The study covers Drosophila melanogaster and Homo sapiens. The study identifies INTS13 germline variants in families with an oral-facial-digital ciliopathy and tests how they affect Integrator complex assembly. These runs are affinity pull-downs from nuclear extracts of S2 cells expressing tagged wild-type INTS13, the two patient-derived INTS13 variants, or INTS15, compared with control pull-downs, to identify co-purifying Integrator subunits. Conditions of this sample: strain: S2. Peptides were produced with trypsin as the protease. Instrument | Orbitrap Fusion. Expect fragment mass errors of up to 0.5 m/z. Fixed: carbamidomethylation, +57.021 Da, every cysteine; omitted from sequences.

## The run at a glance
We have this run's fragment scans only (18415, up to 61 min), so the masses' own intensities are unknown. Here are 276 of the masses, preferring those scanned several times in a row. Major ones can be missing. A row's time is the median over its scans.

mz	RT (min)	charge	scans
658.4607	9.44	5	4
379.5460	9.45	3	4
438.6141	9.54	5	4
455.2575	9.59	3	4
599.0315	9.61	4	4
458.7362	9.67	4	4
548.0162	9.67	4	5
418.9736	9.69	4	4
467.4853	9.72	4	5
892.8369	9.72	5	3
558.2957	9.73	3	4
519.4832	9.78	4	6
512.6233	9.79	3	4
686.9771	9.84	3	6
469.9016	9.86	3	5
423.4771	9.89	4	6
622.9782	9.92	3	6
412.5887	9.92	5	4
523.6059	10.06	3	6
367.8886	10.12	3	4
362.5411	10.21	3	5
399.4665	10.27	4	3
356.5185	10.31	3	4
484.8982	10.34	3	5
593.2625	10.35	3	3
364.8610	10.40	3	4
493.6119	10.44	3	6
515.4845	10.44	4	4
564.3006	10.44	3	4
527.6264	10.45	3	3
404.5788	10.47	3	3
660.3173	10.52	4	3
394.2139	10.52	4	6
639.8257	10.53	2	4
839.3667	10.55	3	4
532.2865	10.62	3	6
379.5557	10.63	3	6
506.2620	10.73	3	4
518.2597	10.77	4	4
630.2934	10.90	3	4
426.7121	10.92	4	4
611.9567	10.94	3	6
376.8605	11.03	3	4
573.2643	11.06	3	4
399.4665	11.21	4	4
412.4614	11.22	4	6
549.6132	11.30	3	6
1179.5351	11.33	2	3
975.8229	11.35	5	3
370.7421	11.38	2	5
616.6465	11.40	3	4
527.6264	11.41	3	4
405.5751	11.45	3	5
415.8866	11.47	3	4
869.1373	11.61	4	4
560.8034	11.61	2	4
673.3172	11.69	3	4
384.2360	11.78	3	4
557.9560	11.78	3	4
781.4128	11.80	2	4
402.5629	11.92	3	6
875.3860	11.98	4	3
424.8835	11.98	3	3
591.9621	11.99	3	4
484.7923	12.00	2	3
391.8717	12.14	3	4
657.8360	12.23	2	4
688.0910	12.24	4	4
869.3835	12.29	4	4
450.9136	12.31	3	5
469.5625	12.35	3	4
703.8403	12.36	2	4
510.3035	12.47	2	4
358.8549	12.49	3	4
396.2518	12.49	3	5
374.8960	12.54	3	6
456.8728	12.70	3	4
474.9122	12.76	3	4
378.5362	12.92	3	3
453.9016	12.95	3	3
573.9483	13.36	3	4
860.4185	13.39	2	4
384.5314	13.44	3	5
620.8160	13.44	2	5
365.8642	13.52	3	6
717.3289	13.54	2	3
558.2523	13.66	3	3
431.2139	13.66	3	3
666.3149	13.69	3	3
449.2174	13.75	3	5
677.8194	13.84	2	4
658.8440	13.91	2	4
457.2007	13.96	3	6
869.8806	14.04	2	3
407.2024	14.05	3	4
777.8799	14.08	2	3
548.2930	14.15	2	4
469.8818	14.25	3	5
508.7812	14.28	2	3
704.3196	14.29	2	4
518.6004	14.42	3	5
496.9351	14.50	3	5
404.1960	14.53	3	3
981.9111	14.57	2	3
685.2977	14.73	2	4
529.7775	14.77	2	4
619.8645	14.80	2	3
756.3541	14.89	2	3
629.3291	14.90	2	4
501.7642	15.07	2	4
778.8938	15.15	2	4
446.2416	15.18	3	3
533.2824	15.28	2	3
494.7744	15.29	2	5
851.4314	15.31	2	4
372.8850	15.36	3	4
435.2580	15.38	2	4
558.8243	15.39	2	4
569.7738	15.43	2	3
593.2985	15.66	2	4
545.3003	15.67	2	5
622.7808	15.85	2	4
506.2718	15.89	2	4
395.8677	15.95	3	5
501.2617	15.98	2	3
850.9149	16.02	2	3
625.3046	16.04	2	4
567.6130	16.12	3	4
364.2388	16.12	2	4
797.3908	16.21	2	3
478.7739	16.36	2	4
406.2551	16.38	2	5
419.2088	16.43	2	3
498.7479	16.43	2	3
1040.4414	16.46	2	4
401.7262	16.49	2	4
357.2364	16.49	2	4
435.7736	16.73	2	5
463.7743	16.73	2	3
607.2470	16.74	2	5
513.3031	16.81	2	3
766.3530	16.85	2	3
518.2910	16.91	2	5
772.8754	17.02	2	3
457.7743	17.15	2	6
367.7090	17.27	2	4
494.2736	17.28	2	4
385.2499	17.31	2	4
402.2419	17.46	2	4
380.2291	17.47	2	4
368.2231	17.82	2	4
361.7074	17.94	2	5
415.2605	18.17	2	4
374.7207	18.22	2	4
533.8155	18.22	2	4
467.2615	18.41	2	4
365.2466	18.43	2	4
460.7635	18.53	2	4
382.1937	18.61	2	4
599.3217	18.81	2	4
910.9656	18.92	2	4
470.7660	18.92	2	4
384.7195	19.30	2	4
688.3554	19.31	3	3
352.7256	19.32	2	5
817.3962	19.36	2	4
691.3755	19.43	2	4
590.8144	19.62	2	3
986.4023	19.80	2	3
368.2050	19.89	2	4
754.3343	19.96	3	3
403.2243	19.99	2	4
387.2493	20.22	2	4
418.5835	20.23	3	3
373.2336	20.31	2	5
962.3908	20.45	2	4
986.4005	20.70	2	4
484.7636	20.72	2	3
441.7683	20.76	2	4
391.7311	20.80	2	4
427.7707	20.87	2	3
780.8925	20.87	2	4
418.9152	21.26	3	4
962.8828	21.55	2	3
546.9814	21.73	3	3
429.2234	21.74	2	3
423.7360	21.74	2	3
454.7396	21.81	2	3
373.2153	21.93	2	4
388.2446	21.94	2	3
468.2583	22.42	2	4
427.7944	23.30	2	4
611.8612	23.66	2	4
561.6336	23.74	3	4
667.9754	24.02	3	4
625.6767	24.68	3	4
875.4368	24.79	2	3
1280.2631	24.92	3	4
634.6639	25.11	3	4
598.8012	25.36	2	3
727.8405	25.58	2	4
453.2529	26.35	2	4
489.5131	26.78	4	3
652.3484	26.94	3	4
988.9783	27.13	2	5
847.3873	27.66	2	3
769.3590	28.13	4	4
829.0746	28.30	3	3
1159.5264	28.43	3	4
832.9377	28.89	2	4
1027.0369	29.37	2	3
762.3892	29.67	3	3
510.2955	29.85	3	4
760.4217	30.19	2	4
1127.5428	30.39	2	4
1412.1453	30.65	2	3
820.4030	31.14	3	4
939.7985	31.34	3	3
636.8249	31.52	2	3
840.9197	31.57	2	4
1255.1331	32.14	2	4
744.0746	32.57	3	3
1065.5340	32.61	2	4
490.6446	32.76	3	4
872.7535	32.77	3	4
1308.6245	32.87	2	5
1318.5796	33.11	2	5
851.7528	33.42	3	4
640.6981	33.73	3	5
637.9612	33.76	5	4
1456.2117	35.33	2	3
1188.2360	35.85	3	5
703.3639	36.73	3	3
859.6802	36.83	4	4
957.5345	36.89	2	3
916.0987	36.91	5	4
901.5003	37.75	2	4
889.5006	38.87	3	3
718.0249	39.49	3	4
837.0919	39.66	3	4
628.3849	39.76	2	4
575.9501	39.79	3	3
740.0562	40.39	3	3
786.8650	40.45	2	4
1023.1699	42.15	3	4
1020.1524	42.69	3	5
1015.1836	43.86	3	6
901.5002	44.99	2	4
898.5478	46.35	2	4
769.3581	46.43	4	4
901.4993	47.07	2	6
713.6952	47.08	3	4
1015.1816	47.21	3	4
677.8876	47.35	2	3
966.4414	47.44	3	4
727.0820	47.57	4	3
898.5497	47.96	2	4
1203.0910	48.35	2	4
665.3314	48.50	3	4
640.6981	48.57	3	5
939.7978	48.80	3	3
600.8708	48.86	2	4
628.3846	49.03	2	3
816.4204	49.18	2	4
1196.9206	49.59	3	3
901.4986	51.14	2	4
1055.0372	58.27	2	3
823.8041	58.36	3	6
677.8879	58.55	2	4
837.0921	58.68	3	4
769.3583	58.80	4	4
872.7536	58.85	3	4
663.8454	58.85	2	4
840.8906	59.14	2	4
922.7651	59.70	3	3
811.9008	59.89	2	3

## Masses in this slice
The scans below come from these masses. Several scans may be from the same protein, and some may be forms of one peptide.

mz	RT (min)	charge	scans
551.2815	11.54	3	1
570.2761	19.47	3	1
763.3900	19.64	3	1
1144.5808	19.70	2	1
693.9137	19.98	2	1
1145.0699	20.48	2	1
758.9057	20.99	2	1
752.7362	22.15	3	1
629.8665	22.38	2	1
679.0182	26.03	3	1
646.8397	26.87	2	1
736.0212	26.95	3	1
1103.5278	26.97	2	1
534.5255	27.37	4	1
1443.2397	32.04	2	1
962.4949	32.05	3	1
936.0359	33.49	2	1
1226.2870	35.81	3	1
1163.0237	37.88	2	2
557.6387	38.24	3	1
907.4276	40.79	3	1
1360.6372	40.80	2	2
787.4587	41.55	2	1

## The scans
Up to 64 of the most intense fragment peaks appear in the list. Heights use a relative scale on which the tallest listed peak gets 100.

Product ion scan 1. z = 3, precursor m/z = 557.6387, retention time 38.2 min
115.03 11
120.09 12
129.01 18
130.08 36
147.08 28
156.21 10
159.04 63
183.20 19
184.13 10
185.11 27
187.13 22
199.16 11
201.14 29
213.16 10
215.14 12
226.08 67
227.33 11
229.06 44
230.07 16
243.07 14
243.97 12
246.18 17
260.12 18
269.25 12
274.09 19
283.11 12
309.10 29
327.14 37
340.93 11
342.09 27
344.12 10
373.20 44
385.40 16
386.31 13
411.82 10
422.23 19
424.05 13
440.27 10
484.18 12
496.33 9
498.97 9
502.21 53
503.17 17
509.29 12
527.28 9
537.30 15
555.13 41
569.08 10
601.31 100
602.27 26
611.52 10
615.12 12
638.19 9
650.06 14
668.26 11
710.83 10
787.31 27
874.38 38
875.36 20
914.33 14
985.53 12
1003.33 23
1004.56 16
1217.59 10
Ions assigned: {"147.08": "y1", "260.12": "y2", "373.20": "y3", "187.13": "y3(2+)", "502.21": "y4", "601.31": "y5", "787.31": "y6", "874.38": "y7", "1003.33": "y8", "1217.59": "y10", "229.06": "b2", "555.13": "b5", "668.26": "b6", "650.06": "b11(2+)", "129.01": "y1-H2O", "243.07": "y2-NH3", "484.18": "y4-H2O", "159.04": "immonium W", "503.17": "y4 iso1", "602.27": "y5 iso1", "875.36": "y7 iso1"}
Peptide matches:
1. IDPQTLESWVEILK, very strong
From: UDP-N-acetylglucosamine--peptide N-acetylglucosaminyltransferase 110 kDa subunit (sxc, Q7KJA9)

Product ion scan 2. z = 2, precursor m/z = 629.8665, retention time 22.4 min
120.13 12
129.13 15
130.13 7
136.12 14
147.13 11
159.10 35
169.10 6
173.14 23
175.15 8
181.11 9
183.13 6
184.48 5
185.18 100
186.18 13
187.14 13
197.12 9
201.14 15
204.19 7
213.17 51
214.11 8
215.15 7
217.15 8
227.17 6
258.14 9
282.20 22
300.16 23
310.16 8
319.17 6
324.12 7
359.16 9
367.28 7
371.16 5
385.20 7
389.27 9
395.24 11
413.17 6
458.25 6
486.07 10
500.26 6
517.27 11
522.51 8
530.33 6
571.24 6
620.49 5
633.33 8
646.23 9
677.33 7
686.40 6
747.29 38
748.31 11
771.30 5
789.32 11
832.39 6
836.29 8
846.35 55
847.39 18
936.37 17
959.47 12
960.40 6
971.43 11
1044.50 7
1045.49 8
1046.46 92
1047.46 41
Ions assigned: {"147.13": "y1", "389.27": "y3", "517.27": "y4", "646.23": "y5", "747.29": "y6", "846.35": "y7", "959.47": "y8", "1046.46": "y9", "213.17": "b2", "300.16": "b3", "413.17": "b4", "129.13": "y1-H2O", "258.14": "y2-H2O", "371.16": "y3-H2O", "500.26": "y4-NH3", "282.20": "b3-H2O", "395.24": "b4-H2O", "185.18": "a2", "385.20": "a4", "748.31": "y6 iso1", "847.39": "y7 iso1", "960.40": "y8 iso1", "1047.46": "y9 iso1"}
Peptide matches:
1. LVSIVTEQLEK, very strong
From: UDP-N-acetylglucosamine--peptide N-acetylglucosaminyltransferase 110 kDa subunit (sxc, Q7KJA9)

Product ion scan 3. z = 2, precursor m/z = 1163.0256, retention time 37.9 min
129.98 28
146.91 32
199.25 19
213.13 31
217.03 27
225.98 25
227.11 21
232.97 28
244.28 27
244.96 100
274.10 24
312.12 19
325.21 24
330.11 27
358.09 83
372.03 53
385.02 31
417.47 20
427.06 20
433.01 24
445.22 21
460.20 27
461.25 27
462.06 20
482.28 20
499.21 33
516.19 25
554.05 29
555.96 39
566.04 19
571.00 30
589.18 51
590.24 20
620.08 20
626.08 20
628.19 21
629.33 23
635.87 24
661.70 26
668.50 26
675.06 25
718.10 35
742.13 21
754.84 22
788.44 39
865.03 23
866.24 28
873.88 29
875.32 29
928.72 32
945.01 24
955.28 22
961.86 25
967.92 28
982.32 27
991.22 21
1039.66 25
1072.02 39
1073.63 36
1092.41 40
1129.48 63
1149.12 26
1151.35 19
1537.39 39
Ions assigned: {"146.91": "y1", "460.20": "y4", "589.18": "y5", "718.10": "y6", "1092.41": "y9", "1537.39": "y14", "244.96": "b2", "358.09": "b3", "788.44": "b6", "875.32": "b7", "129.98": "y1-NH3", "217.03": "a2", "330.11": "a3", "590.24": "y5 iso1"}
Peptide matches:
1. DEIEDWSASEANLFEEALEK, very strong
From: Metastasis-associated protein MTA3 (MTA1-like, A0A0B4KG70)

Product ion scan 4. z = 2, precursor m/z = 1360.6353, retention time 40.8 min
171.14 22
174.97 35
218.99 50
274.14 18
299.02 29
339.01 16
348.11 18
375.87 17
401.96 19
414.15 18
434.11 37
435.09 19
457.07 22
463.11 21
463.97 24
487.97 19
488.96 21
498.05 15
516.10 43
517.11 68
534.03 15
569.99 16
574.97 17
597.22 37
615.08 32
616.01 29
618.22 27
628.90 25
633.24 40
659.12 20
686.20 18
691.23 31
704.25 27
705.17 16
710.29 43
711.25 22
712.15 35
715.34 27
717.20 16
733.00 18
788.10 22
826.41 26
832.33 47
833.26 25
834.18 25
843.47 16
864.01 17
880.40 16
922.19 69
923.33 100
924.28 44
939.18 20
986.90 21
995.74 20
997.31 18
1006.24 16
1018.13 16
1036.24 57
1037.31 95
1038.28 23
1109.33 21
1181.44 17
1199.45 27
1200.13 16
Ions assigned: {"174.97": "y1", "274.14": "y2", "434.11": "y3", "597.22": "y4", "710.29": "y5", "922.19": "y7", "1036.24": "y8", "1199.45": "y9", "375.87": "b3", "463.11": "b4", "534.03": "b5", "633.24": "b6", "832.33": "b8", "516.10": "b5-H2O", "615.08": "b6-H2O", "218.99": "a2", "348.11": "a3", "1181.44": "y9-H2O or a11", "711.25": "y5 iso1", "833.26": "b8 iso1"}
Peptide matches:
1. DMESAVQAYITALQYNPDLYCVR, very strong
From: UDP-N-acetylglucosamine--peptide N-acetylglucosaminyltransferase 110 kDa subunit (sxc, Q7KJA9)

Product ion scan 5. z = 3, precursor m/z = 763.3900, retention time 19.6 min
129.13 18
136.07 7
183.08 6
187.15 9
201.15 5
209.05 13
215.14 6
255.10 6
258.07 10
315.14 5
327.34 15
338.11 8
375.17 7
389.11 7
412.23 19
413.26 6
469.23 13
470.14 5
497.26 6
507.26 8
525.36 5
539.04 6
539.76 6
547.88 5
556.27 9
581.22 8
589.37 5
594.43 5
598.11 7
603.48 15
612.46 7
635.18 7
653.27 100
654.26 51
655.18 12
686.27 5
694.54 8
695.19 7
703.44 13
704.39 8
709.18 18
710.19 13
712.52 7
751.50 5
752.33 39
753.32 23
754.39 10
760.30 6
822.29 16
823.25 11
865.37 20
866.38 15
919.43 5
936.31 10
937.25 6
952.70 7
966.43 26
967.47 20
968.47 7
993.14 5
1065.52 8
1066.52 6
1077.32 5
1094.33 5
Ions assigned: {"315.14": "y3", "412.23": "y4", "469.23": "y5", "556.27": "y6", "653.27": "y7", "327.34": "y7(2+)", "752.33": "y8", "865.37": "y9", "966.43": "y10", "1065.52": "y11", "209.05": "b2", "338.11": "b3", "581.22": "b5", "709.18": "b6", "822.29": "b7", "936.31": "b8", "497.26": "b9(2+)", "1094.33": "b10", "635.18": "y7-H2O", "1077.32": "b10-NH3", "703.44": "b13-H2O(2+)", "413.26": "y4 iso1", "470.14": "y5 iso1", "654.26": "y7 iso1", "753.32": "y8 iso1", "823.25": "b7 iso1", "937.25": "b8 iso1", "967.47": "y10 iso1", "1066.52": "y11 iso1"}
Peptide matches:
1. AHEDQQLNGTEVTIVPSGPPAK, very strong
From: Metastasis-associated protein MTA3 (MTA1-like, A0A0B4KG70)

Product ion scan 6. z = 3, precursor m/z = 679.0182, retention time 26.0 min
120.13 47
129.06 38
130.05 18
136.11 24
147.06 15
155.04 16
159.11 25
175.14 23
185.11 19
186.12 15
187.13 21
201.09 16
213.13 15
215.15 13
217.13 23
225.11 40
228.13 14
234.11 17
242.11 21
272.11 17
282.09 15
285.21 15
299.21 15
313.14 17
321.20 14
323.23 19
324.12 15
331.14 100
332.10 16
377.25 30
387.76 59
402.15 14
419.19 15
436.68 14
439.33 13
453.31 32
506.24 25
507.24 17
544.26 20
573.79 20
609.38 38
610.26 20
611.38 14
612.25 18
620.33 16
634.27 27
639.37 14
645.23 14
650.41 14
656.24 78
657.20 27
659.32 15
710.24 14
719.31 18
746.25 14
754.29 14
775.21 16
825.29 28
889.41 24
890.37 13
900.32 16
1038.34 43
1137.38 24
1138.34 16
Ions assigned: {"147.06": "y1", "234.11": "y2", "321.20": "y3", "620.33": "y5", "719.31": "y6", "889.41": "y8", "225.11": "b2", "645.23": "b6", "323.23": "b6(2+)", "387.76": "b7(2+)", "453.31": "b8(2+)", "573.79": "b10(2+)", "609.38": "b11(2+)", "659.32": "b12(2+)", "129.06": "y1-H2O", "217.13": "y2-NH3", "159.11": "immonium W", "890.37": "y8 iso1"}
Peptide matches:
1. SHVSPHEMLQAVVLWSSK, very strong
From: Ubiquitin carboxyl-terminal hydrolase 39 (Usp39, Q9VWP1)

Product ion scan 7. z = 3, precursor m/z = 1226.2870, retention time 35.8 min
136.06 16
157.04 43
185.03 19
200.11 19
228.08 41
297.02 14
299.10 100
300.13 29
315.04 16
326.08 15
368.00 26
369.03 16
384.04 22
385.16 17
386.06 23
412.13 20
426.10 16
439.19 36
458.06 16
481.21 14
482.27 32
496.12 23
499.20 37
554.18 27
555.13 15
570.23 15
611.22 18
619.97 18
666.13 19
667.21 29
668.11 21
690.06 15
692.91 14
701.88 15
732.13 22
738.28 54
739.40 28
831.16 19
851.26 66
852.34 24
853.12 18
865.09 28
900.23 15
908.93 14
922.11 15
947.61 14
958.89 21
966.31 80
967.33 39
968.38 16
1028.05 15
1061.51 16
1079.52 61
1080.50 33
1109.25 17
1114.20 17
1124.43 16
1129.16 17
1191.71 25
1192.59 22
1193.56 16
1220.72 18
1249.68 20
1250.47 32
Ions assigned: {"439.19": "y3", "554.18": "y4", "667.21": "y5", "738.28": "y6", "851.26": "y7", "1079.52": "y9", "1192.59": "y10", "1249.68": "y11", "1028.05": "y27(3+)", "185.03": "b2", "299.10": "b3", "412.13": "b4", "499.20": "b5", "1061.51": "y9-H2O", "481.21": "b5-H2O", "157.04": "a2 or y1-H2O", "966.31": "y8 or y16(2+)", "136.06": "immonium Y", "739.40": "y6 iso1", "852.34": "y7 iso1", "1080.50": "y9 iso1", "1193.56": "y10 iso1"}
Peptide matches:
1. ALNLSPNNAVVHGNLACVYYEQGLIDLAIDTYR, strong
From: UDP-N-acetylglucosamine--peptide N-acetylglucosaminyltransferase 110 kDa subunit (sxc, Q7KJA9)

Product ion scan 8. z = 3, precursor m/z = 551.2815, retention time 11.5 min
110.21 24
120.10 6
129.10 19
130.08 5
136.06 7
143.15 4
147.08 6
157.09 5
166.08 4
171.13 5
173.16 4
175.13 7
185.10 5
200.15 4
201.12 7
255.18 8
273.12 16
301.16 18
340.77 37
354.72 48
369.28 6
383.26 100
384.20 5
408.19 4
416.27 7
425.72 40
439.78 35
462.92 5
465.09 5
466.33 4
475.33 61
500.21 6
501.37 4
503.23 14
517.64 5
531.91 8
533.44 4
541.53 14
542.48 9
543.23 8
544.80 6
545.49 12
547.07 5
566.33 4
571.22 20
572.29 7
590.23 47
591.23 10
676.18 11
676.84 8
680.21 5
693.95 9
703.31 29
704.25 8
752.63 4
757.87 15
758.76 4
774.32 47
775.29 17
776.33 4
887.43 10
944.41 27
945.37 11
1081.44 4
Ions assigned: {"175.13": "y1", "416.27": "y4", "503.23": "y5", "590.23": "y6", "703.31": "y7", "774.32": "y8", "887.43": "y9", "944.41": "y10", "1081.44": "y11", "541.53": "y11(2+)", "676.18": "y14(2+)", "757.87": "y15(2+)", "301.16": "b2", "500.21": "b4", "571.22": "b5", "354.72": "b6(2+)", "383.26": "b7(2+)", "439.78": "b8(2+)", "475.33": "b9(2+)", "531.91": "b10(2+)", "157.09": "y1-H2O", "255.18": "y2-NH3", "566.33": "b11-H2O(2+)", "273.12": "a2", "543.23": "a5", "545.49": "prec-H2O(3+)", "136.06": "immonium Y", "591.23": "y6 iso1", "704.25": "y7 iso1", "775.29": "y8 iso1", "945.37": "y10 iso1"}
Peptide matches:
1. HYAQAHGIAISSGSPR, very strong
From: Metastasis-associated protein MTA3 (MTA1-like, A0A0B4KG70)

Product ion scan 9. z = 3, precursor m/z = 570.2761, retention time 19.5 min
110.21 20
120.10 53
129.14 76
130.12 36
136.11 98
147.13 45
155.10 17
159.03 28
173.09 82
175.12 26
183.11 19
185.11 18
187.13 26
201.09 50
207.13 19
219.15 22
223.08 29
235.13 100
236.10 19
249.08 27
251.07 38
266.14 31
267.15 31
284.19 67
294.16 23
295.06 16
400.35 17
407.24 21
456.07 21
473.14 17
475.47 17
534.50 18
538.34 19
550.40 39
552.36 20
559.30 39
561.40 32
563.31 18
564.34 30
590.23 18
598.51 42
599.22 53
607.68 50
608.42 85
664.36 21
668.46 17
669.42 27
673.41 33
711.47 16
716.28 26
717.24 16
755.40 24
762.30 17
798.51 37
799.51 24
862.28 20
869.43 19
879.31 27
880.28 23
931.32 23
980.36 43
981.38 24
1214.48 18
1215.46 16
Ions assigned: {"147.13": "y1", "284.19": "y2", "456.07": "y4", "716.28": "y6", "879.31": "y7", "294.16": "y7(3+)", "980.36": "y8", "559.30": "y9(2+)", "1214.48": "y10", "607.68": "y10(2+)", "673.41": "y11(2+)", "798.51": "y13(2+)", "201.09": "b2", "129.14": "y1-H2O", "266.14": "y2-H2O", "552.36": "y5-NH3", "664.36": "y11-H2O(2+)", "183.11": "b2-H2O", "173.09": "a2", "110.21": "immonium H", "120.10": "immonium F", "136.11": "immonium Y", "981.38": "y8 iso1", "1215.46": "y10 iso1"}
Peptide matches:
1. LSYMPHTYFIGDHK, very strong
From: UDP-N-acetylglucosamine--peptide N-acetylglucosaminyltransferase 110 kDa subunit (sxc, Q7KJA9)

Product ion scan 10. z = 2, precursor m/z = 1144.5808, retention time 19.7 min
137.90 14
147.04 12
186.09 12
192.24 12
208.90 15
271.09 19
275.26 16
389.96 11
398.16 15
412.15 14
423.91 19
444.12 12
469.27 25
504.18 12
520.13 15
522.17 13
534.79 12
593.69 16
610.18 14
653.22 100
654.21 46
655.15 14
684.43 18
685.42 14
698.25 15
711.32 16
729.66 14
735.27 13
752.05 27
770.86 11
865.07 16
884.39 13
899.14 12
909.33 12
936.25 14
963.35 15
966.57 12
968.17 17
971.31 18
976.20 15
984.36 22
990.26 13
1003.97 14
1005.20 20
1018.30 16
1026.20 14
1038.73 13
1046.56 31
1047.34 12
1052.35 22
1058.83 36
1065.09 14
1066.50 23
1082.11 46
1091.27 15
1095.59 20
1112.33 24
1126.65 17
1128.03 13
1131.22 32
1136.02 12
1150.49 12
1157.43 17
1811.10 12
The same neutral mass as scan 5, in a different charge state and at about the same time. Shared peaks include scan 5's b2, b8, y4, y5, y7, y8, y9 and y10.
Ions assigned: {"147.04": "y1", "412.15": "y4", "469.27": "y5", "653.22": "y7", "752.05": "y8", "865.07": "y9", "966.57": "y10", "208.90": "b2", "936.25": "b8", "735.27": "y8-NH3", "976.20": "b9-NH3", "654.21": "y7 iso1"}
Peptide matches:
1. AHEDQQLNGTEVTIVPSGPPAK, strong
From: Metastasis-associated protein MTA3 (MTA1-like, A0A0B4KG70)

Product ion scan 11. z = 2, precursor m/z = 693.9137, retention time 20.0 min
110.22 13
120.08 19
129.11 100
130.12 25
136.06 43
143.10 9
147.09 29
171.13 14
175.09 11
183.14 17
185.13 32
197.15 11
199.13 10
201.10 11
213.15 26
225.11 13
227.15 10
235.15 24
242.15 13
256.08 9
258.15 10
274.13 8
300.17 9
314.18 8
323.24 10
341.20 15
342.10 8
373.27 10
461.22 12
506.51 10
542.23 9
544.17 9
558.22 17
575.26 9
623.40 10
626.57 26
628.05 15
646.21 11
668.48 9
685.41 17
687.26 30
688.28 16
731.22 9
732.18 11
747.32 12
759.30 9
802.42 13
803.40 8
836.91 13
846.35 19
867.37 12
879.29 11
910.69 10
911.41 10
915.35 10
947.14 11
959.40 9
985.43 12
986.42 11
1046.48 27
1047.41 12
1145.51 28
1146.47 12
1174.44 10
Relative to scan 2, this peptide measures about 128.09 Da heavier. Shared peaks include scan 2's y1, y5, y6, y7, y8 and y9. Shifted by that mass: scan 2's b2 to 341.20 (b3 here).
Ions assigned: {"147.09": "y1", "646.21": "y5", "747.32": "y6", "846.35": "y7", "959.40": "y8", "1046.48": "y9", "1145.51": "y10", "242.15": "b2", "341.20": "b3", "129.11": "y1-H2O", "225.11": "b2-NH3", "323.24": "b3-H2O", "623.40": "b6-NH3", "1047.41": "y9 iso1", "1146.47": "y10 iso1"}
Peptide matches:
1. KLVSIVTEQLEK, very strong
From: UDP-N-acetylglucosamine--peptide N-acetylglucosaminyltransferase 110 kDa subunit (sxc, Q7KJA9)

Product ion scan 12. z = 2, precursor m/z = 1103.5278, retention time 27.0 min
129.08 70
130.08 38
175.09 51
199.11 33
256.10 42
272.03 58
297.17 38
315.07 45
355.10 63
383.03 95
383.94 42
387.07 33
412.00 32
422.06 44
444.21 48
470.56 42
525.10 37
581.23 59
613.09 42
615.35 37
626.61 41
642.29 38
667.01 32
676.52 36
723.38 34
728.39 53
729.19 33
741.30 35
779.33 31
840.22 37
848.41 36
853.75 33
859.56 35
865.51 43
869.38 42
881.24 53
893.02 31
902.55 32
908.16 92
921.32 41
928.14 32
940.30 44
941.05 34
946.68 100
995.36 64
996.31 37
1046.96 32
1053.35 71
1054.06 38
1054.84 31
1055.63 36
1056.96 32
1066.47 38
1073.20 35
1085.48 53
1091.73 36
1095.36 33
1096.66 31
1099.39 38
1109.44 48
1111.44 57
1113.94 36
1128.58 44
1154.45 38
Ions assigned: {"175.09": "y1", "581.23": "y5", "995.36": "y9", "315.07": "b3", "444.21": "b4", "297.17": "b3-H2O", "996.31": "y9 iso1"}
Peptide matches:
1. SKVEIFCYALSPDDGTTFR, strong
From: UDP-N-acetylglucosamine--peptide N-acetylglucosaminyltransferase 110 kDa subunit (sxc, Q7KJA9)

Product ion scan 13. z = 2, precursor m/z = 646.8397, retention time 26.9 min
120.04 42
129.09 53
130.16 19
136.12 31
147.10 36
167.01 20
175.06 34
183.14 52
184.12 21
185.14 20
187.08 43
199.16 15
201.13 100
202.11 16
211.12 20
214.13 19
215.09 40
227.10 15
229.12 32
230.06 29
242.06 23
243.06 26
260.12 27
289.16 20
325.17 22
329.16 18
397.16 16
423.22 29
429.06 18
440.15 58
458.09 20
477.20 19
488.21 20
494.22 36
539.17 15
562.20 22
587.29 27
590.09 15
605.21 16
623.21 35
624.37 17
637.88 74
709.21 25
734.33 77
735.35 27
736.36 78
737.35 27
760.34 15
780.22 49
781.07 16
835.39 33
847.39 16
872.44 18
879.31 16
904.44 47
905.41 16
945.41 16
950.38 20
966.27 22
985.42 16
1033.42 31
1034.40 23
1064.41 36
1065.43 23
Ions assigned: {"147.10": "y1", "260.12": "y2", "423.22": "y3", "494.22": "y4", "623.21": "y5", "736.36": "y6", "835.39": "y7", "950.38": "y8", "1064.41": "y9", "229.12": "b2", "458.09": "b4", "1033.42": "b9", "129.09": "y1-H2O", "242.06": "y2-H2O", "243.06": "y2-NH3", "477.20": "y4-NH3", "211.12": "b2-H2O", "325.17": "b3-H2O", "440.15": "b4-H2O", "539.17": "b5-H2O", "201.13": "a2", "637.88": "prec-H2O(2+)", "136.12": "immonium Y", "624.37": "y5 iso1", "737.35": "y6 iso1", "1034.40": "b9 iso1", "1065.43": "y9 iso1"}
Peptide matches:
1. EVNDVLEAYIK, very strong
From: DNA polymerase delta subunit 3 (PolD3, Q9Y118)

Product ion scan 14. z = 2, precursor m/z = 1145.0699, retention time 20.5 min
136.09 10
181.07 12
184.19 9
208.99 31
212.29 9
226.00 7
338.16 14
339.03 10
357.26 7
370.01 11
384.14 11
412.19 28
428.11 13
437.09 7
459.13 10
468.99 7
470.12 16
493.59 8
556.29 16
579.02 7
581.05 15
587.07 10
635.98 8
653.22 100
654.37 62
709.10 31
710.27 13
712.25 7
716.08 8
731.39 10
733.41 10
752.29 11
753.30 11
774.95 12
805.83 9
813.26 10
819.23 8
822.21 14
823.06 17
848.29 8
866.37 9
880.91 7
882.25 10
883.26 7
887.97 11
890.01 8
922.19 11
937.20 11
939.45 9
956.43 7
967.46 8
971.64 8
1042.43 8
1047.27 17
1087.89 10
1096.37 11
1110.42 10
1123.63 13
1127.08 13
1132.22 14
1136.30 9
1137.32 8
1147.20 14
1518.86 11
Ions assigned: nothing assigned
Peptide matches: no reliable match

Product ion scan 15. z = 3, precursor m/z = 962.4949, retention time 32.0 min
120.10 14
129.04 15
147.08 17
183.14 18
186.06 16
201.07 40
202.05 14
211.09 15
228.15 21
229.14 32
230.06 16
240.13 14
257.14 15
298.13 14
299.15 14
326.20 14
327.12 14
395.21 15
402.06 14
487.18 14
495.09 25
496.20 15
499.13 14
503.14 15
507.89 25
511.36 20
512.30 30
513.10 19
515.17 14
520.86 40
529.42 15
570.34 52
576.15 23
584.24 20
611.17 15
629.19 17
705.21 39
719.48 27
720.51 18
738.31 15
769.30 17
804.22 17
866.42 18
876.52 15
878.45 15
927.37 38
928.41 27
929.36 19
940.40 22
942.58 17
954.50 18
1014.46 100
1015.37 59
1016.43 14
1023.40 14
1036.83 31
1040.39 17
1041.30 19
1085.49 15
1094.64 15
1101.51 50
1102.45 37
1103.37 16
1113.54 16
Ions assigned: {"147.08": "y1", "576.15": "y5", "705.21": "y6", "804.22": "y7", "1014.46": "y9", "507.89": "y9(2+)", "1101.51": "y10", "257.14": "b2", "629.19": "b6", "228.15": "y2-H2O", "327.12": "b3-NH3", "611.17": "b6-H2O", "940.40": "b9-NH3", "1040.39": "b10-H2O", "719.48": "b14-H2O(2+)", "927.37": "b18-H2O(2+)", "229.14": "a2", "129.04": "y1-H2O or b2(2+)", "1015.37": "y9 iso1", "1102.45": "y10 iso1"}
Peptide matches:
1. QQSSVVDNVTVINATDLSPLVENTDVK, strong
From: UDP-N-acetylglucosamine--peptide N-acetylglucosaminyltransferase 110 kDa subunit (sxc, Q7KJA9)

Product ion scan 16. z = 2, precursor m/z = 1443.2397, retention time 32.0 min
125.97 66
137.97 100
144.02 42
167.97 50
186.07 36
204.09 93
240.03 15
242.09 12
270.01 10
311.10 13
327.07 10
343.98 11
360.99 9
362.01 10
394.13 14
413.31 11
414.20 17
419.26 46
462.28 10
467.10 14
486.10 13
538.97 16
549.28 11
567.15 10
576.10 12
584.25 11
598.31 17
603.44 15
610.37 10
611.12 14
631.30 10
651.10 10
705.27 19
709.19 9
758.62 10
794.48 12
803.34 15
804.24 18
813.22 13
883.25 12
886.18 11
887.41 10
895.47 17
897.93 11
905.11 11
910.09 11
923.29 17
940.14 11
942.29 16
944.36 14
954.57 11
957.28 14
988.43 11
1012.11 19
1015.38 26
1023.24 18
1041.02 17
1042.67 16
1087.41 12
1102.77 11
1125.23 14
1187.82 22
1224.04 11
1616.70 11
The same neutral mass as scan 15, at another charge and at about the same time. The peaks in common include scan 15's y5, y6 and y7.
Ions assigned: {"360.99": "y3", "462.28": "y4", "576.10": "y5", "705.27": "y6", "804.24": "y7", "343.98": "b3", "957.28": "b9", "240.03": "b2-NH3", "327.07": "b3-NH3", "414.20": "b4-NH3", "611.12": "b6-H2O", "940.14": "b9-NH3"}
Peptide matches:
1. QQSSVVDNVTVINATDLSPLVENTDVK, strong
From: UDP-N-acetylglucosamine--peptide N-acetylglucosaminyltransferase 110 kDa subunit (sxc, Q7KJA9)

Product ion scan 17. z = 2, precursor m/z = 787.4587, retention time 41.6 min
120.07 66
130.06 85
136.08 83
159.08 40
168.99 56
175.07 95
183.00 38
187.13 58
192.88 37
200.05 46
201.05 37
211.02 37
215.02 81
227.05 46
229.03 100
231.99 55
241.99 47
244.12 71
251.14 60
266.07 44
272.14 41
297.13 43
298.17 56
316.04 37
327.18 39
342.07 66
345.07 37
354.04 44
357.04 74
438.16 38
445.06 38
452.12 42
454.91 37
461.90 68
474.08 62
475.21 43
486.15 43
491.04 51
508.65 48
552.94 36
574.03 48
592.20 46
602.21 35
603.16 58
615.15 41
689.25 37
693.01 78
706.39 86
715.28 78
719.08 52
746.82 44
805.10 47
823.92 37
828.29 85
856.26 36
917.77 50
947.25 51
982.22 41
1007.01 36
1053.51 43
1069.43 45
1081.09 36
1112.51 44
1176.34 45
Ions assigned: {"175.07": "y1", "474.08": "y3", "602.21": "y4", "715.28": "y5", "828.29": "y6", "1069.43": "y8", "229.03": "b2", "342.07": "b3", "211.02": "b2-H2O", "615.15": "b5-H2O", "136.08": "immonium Y", "159.08": "immonium W"}
Peptide matches:
1. EVIYQLLLQWIR, very strong
From: Protein immune deficiency (imd, Q7K4Z4)

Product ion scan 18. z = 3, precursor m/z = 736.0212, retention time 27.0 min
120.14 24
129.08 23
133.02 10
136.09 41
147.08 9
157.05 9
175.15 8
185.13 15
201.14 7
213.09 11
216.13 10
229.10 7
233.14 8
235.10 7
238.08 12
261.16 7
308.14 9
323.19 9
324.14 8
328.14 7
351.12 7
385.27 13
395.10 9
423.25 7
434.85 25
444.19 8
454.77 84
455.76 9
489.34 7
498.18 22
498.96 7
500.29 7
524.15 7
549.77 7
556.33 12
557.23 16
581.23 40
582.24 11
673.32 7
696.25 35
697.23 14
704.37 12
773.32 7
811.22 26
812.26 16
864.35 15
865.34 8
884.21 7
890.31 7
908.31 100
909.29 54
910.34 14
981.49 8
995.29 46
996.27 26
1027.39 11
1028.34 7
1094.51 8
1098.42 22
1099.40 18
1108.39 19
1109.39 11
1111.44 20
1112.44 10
The same neutral mass as scan 12, in a different charge state and at about the same time. The peaks in common include that scan's b4, y1, y5 and y9.
Ions assigned: {"175.15": "y1", "423.25": "y3", "524.15": "y4", "581.23": "y5", "696.25": "y6", "811.22": "y7", "908.31": "y8", "454.77": "y8(2+)", "995.29": "y9", "498.18": "y9(2+)", "1108.39": "y10", "216.13": "b2", "444.19": "b4", "557.23": "b5", "704.37": "b6", "864.35": "b7", "1027.39": "b8", "1098.42": "b9", "549.77": "b9(2+)", "157.05": "y1-H2O", "890.31": "y8-H2O", "136.09": "immonium Y", "582.24": "y5 iso1", "697.23": "y6 iso1", "812.26": "y7 iso1", "865.34": "b7 iso1", "909.29": "y8 iso1", "996.27": "y9 iso1", "1028.34": "b8 iso1", "1099.40": "b9 iso1", "1109.39": "y10 iso1"}
Peptide matches:
1. SKVEIFCYALSPDDGTTFR, very strong
From: UDP-N-acetylglucosamine--peptide N-acetylglucosaminyltransferase 110 kDa subunit (sxc, Q7KJA9)

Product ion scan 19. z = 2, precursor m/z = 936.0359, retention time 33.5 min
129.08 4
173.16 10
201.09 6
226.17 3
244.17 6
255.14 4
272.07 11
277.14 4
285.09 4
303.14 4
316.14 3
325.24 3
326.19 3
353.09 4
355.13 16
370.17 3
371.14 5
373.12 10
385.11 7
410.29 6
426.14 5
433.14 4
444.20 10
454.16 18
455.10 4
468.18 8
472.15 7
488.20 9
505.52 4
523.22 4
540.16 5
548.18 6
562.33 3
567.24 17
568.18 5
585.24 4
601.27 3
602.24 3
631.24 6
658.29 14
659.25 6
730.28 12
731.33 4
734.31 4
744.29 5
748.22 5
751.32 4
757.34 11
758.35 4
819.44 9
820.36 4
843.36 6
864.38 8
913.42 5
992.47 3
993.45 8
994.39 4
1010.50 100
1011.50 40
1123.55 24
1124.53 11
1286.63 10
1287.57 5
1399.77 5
Ions assigned: {"488.20": "y4", "601.27": "y5", "658.29": "y6", "757.34": "y7", "913.42": "y9", "1010.50": "y10", "1123.55": "y11", "562.33": "y11(2+)", "1286.63": "y12", "1399.77": "y13", "201.09": "b2", "316.14": "b3", "373.12": "b4", "472.15": "b5", "585.24": "b6", "748.22": "b7", "129.08": "y1-H2O", "992.47": "y10-H2O", "993.45": "y10-NH3", "355.13": "b4-H2O", "454.16": "b5-H2O", "567.24": "b6-H2O", "730.28": "b7-H2O", "843.36": "b8-H2O", "173.16": "a2", "444.20": "a5", "659.25": "y6 iso1", "731.33": "b7-H2O iso1", "758.35": "y7 iso1", "994.39": "y10-NH3 iso1", "1011.50": "y10 iso1", "1124.53": "y11 iso1", "1287.57": "y12 iso1"}
Peptide matches:
1. TVDGVLYLPGVVGLNNIK, very strong
From: Ubiquitin carboxyl-terminal hydrolase 39 (Usp39, Q9VWP1)

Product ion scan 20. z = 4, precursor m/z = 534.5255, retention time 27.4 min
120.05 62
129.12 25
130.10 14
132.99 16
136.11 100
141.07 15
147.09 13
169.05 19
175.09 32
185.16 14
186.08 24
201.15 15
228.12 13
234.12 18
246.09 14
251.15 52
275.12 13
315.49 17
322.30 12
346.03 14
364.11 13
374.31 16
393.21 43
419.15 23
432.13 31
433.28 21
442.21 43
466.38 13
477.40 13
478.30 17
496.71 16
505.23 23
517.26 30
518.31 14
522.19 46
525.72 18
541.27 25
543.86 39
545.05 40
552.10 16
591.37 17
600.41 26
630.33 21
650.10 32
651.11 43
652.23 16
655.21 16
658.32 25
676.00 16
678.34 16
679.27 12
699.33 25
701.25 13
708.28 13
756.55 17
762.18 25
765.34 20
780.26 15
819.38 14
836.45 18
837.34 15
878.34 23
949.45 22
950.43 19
Ions assigned: {"175.09": "y1", "442.21": "y4", "541.27": "y5", "678.34": "y6", "765.34": "y7", "878.34": "y8", "949.45": "y9", "543.86": "y10(2+)", "600.41": "y11(2+)", "650.10": "y12(2+)", "699.33": "y13(2+)", "756.55": "y14(2+)", "836.45": "y15(2+)", "186.08": "b2", "525.72": "b9(2+)", "136.11": "immonium Y"}
Peptide matches:
1. ANDYCNVVLHALSHVGPLR, very strong
From: Ubiquitin carboxyl-terminal hydrolase 39 (Usp39, Q9VWP1)

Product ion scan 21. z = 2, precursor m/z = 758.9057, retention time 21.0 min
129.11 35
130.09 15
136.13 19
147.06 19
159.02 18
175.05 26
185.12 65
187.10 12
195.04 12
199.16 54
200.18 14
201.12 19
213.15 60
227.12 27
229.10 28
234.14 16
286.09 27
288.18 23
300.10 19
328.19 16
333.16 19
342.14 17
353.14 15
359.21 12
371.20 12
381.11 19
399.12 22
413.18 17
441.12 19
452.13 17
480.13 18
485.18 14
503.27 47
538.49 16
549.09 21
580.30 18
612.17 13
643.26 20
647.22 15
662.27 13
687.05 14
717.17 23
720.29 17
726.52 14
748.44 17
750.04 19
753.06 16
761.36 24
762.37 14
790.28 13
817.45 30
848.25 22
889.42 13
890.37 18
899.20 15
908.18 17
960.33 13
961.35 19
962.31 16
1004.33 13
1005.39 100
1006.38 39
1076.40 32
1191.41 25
Ions assigned: {"147.06": "y1", "234.14": "y2", "333.16": "y3", "647.22": "y7", "748.44": "y8", "1005.39": "y10", "503.27": "y10(2+)", "1076.40": "y11", "1191.41": "y12", "213.15": "b2", "441.12": "b4", "129.11": "y1-H2O", "890.37": "y9-H2O", "195.04": "b2-H2O", "185.12": "a2", "413.18": "a4", "750.04": "prec-H2O(2+)", "1006.38": "y10 iso1"}
Peptide matches:
1. VLLDAPCTGTGVVSK, very strong
From: LD11307p (Dmel\CG8545, A1Z909)

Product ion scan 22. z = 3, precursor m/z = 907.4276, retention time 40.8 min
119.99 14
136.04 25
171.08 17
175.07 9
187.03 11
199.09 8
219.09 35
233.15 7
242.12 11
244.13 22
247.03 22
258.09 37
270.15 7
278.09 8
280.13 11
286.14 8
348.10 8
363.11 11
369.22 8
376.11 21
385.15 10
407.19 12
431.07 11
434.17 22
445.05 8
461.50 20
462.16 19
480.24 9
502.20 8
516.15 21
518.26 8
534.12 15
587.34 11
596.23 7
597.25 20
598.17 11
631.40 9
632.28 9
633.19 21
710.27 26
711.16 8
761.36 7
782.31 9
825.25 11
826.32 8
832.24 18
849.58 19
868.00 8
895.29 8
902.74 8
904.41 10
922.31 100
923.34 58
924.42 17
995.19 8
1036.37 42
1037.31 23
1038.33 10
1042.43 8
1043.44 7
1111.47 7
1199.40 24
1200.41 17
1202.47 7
Same neutral mass as scan 4, at another charge and at about the same time. The peaks in common include scan 4's b8, y1, y3, y4, y5, y7, y8 and y9.
Ions assigned: {"175.07": "y1", "434.17": "y3", "597.25": "y4", "710.27": "y5", "825.25": "y6", "922.31": "y7", "1036.37": "y8", "1199.40": "y9", "247.03": "b2", "376.11": "b3", "534.12": "b5", "633.19": "b6", "832.24": "b8", "904.41": "y7-H2O", "445.05": "b4-H2O", "516.15": "b5-H2O", "596.23": "b11-H2O(2+)", "219.09": "a2", "348.10": "a3", "136.04": "immonium Y", "711.16": "y5 iso1", "923.34": "y7 iso1", "1037.31": "y8 iso1", "1200.41": "y9 iso1"}
Peptide matches:
1. DMESAVQAYITALQYNPDLYCVR, very strong
From: UDP-N-acetylglucosamine--peptide N-acetylglucosaminyltransferase 110 kDa subunit (sxc, Q7KJA9)

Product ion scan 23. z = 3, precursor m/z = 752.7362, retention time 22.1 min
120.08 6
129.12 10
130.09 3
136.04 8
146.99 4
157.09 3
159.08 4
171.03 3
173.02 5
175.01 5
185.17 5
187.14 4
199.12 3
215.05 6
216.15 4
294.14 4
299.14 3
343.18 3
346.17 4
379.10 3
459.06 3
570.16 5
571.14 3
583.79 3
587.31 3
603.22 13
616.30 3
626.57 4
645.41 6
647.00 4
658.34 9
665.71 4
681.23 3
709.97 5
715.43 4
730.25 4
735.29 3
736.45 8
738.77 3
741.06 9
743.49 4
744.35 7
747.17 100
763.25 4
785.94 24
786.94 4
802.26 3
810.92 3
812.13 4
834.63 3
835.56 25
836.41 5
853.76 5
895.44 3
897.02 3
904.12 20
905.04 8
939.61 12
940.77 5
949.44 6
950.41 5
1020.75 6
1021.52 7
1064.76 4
Ions assigned: {"175.01": "y1", "616.30": "y5", "949.44": "y8", "736.45": "y13(2+)", "785.94": "y14(2+)", "835.56": "y15(2+)", "904.12": "y16(2+)", "603.22": "y16(3+)", "939.61": "y17(2+)", "379.10": "b3", "587.31": "b5", "157.09": "y1-H2O", "199.12": "b2-NH3", "658.34": "y12(2+) or a6", "120.08": "immonium F", "136.04": "immonium Y"}
Peptide matches:
1. QSYAHVVRPPGDSVFTLVQR, very strong
From: Ubiquitin carboxyl-terminal hydrolase 39 (Usp39, Q9VWP1)

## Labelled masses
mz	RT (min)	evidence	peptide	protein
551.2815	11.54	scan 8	HYAQAHGIAISSGSPR	MTA1-like
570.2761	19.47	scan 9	LSYMPHTYFIGDHK	sxc
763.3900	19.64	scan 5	AHEDQQLNGTEVTIVPSGPPAK	MTA1-like
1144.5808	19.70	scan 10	AHEDQQLNGTEVTIVPSGPPAK	MTA1-like
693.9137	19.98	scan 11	KLVSIVTEQLEK	sxc
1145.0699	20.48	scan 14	no label	-
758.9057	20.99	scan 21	VLLDAPCTGTGVVSK	LD11307p (A1Z909)
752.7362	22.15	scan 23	QSYAHVVRPPGDSVFTLVQR	Usp39
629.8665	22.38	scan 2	LVSIVTEQLEK	sxc
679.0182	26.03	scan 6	SHVSPHEMLQAVVLWSSK	Usp39
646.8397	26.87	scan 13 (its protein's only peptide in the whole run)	EVNDVLEAYIK	PolD3 (rests on one peptide)
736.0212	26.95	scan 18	SKVEIFCYALSPDDGTTFR	sxc
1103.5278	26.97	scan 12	SKVEIFCYALSPDDGTTFR	sxc
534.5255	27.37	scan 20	ANDYCNVVLHALSHVGPLR	Usp39
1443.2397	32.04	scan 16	QQSSVVDNVTVINATDLSPLVENTDVK	sxc
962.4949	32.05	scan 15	QQSSVVDNVTVINATDLSPLVENTDVK	sxc
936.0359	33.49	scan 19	TVDGVLYLPGVVGLNNIK	Usp39
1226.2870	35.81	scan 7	ALNLSPNNAVVHGNLACVYYEQGLIDLAIDTYR	sxc
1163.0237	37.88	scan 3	DEIEDWSASEANLFEEALEK	MTA1-like
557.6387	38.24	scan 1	IDPQTLESWVEILK	sxc
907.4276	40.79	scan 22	DMESAVQAYITALQYNPDLYCVR	sxc
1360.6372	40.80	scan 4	DMESAVQAYITALQYNPDLYCVR	sxc
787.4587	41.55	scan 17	EVIYQLLLQWIR	imd

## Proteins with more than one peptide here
- Scans 1, 2, 4, 7, 9, 11, 12, 15, 16, 18 and 22: 8 peptides of UDP-N-acetylglucosamine--peptide N-acetylglucosaminyltransferase 110 kDa subunit (sxc, Q7KJA9). These scans cover residues 167-189, 280-312, 517-528, 612-630, 724-737, 753-779 and 873-886 of its 1059 residues.
- Scans 3, 5, 8 and 10: 3 peptides of Metastasis-associated protein MTA3 (MTA1-like, A0A0B4KG70). These scans cover residues 348-367, 572-587 and 744-765 of its 922 residues.
- Scans 6, 19, 20 and 23: 4 peptides of Ubiquitin carboxyl-terminal hydrolase 39 (Usp39, Q9VWP1). These scans cover residues 148-184, 191-210 and 226-243 of its 494 residues.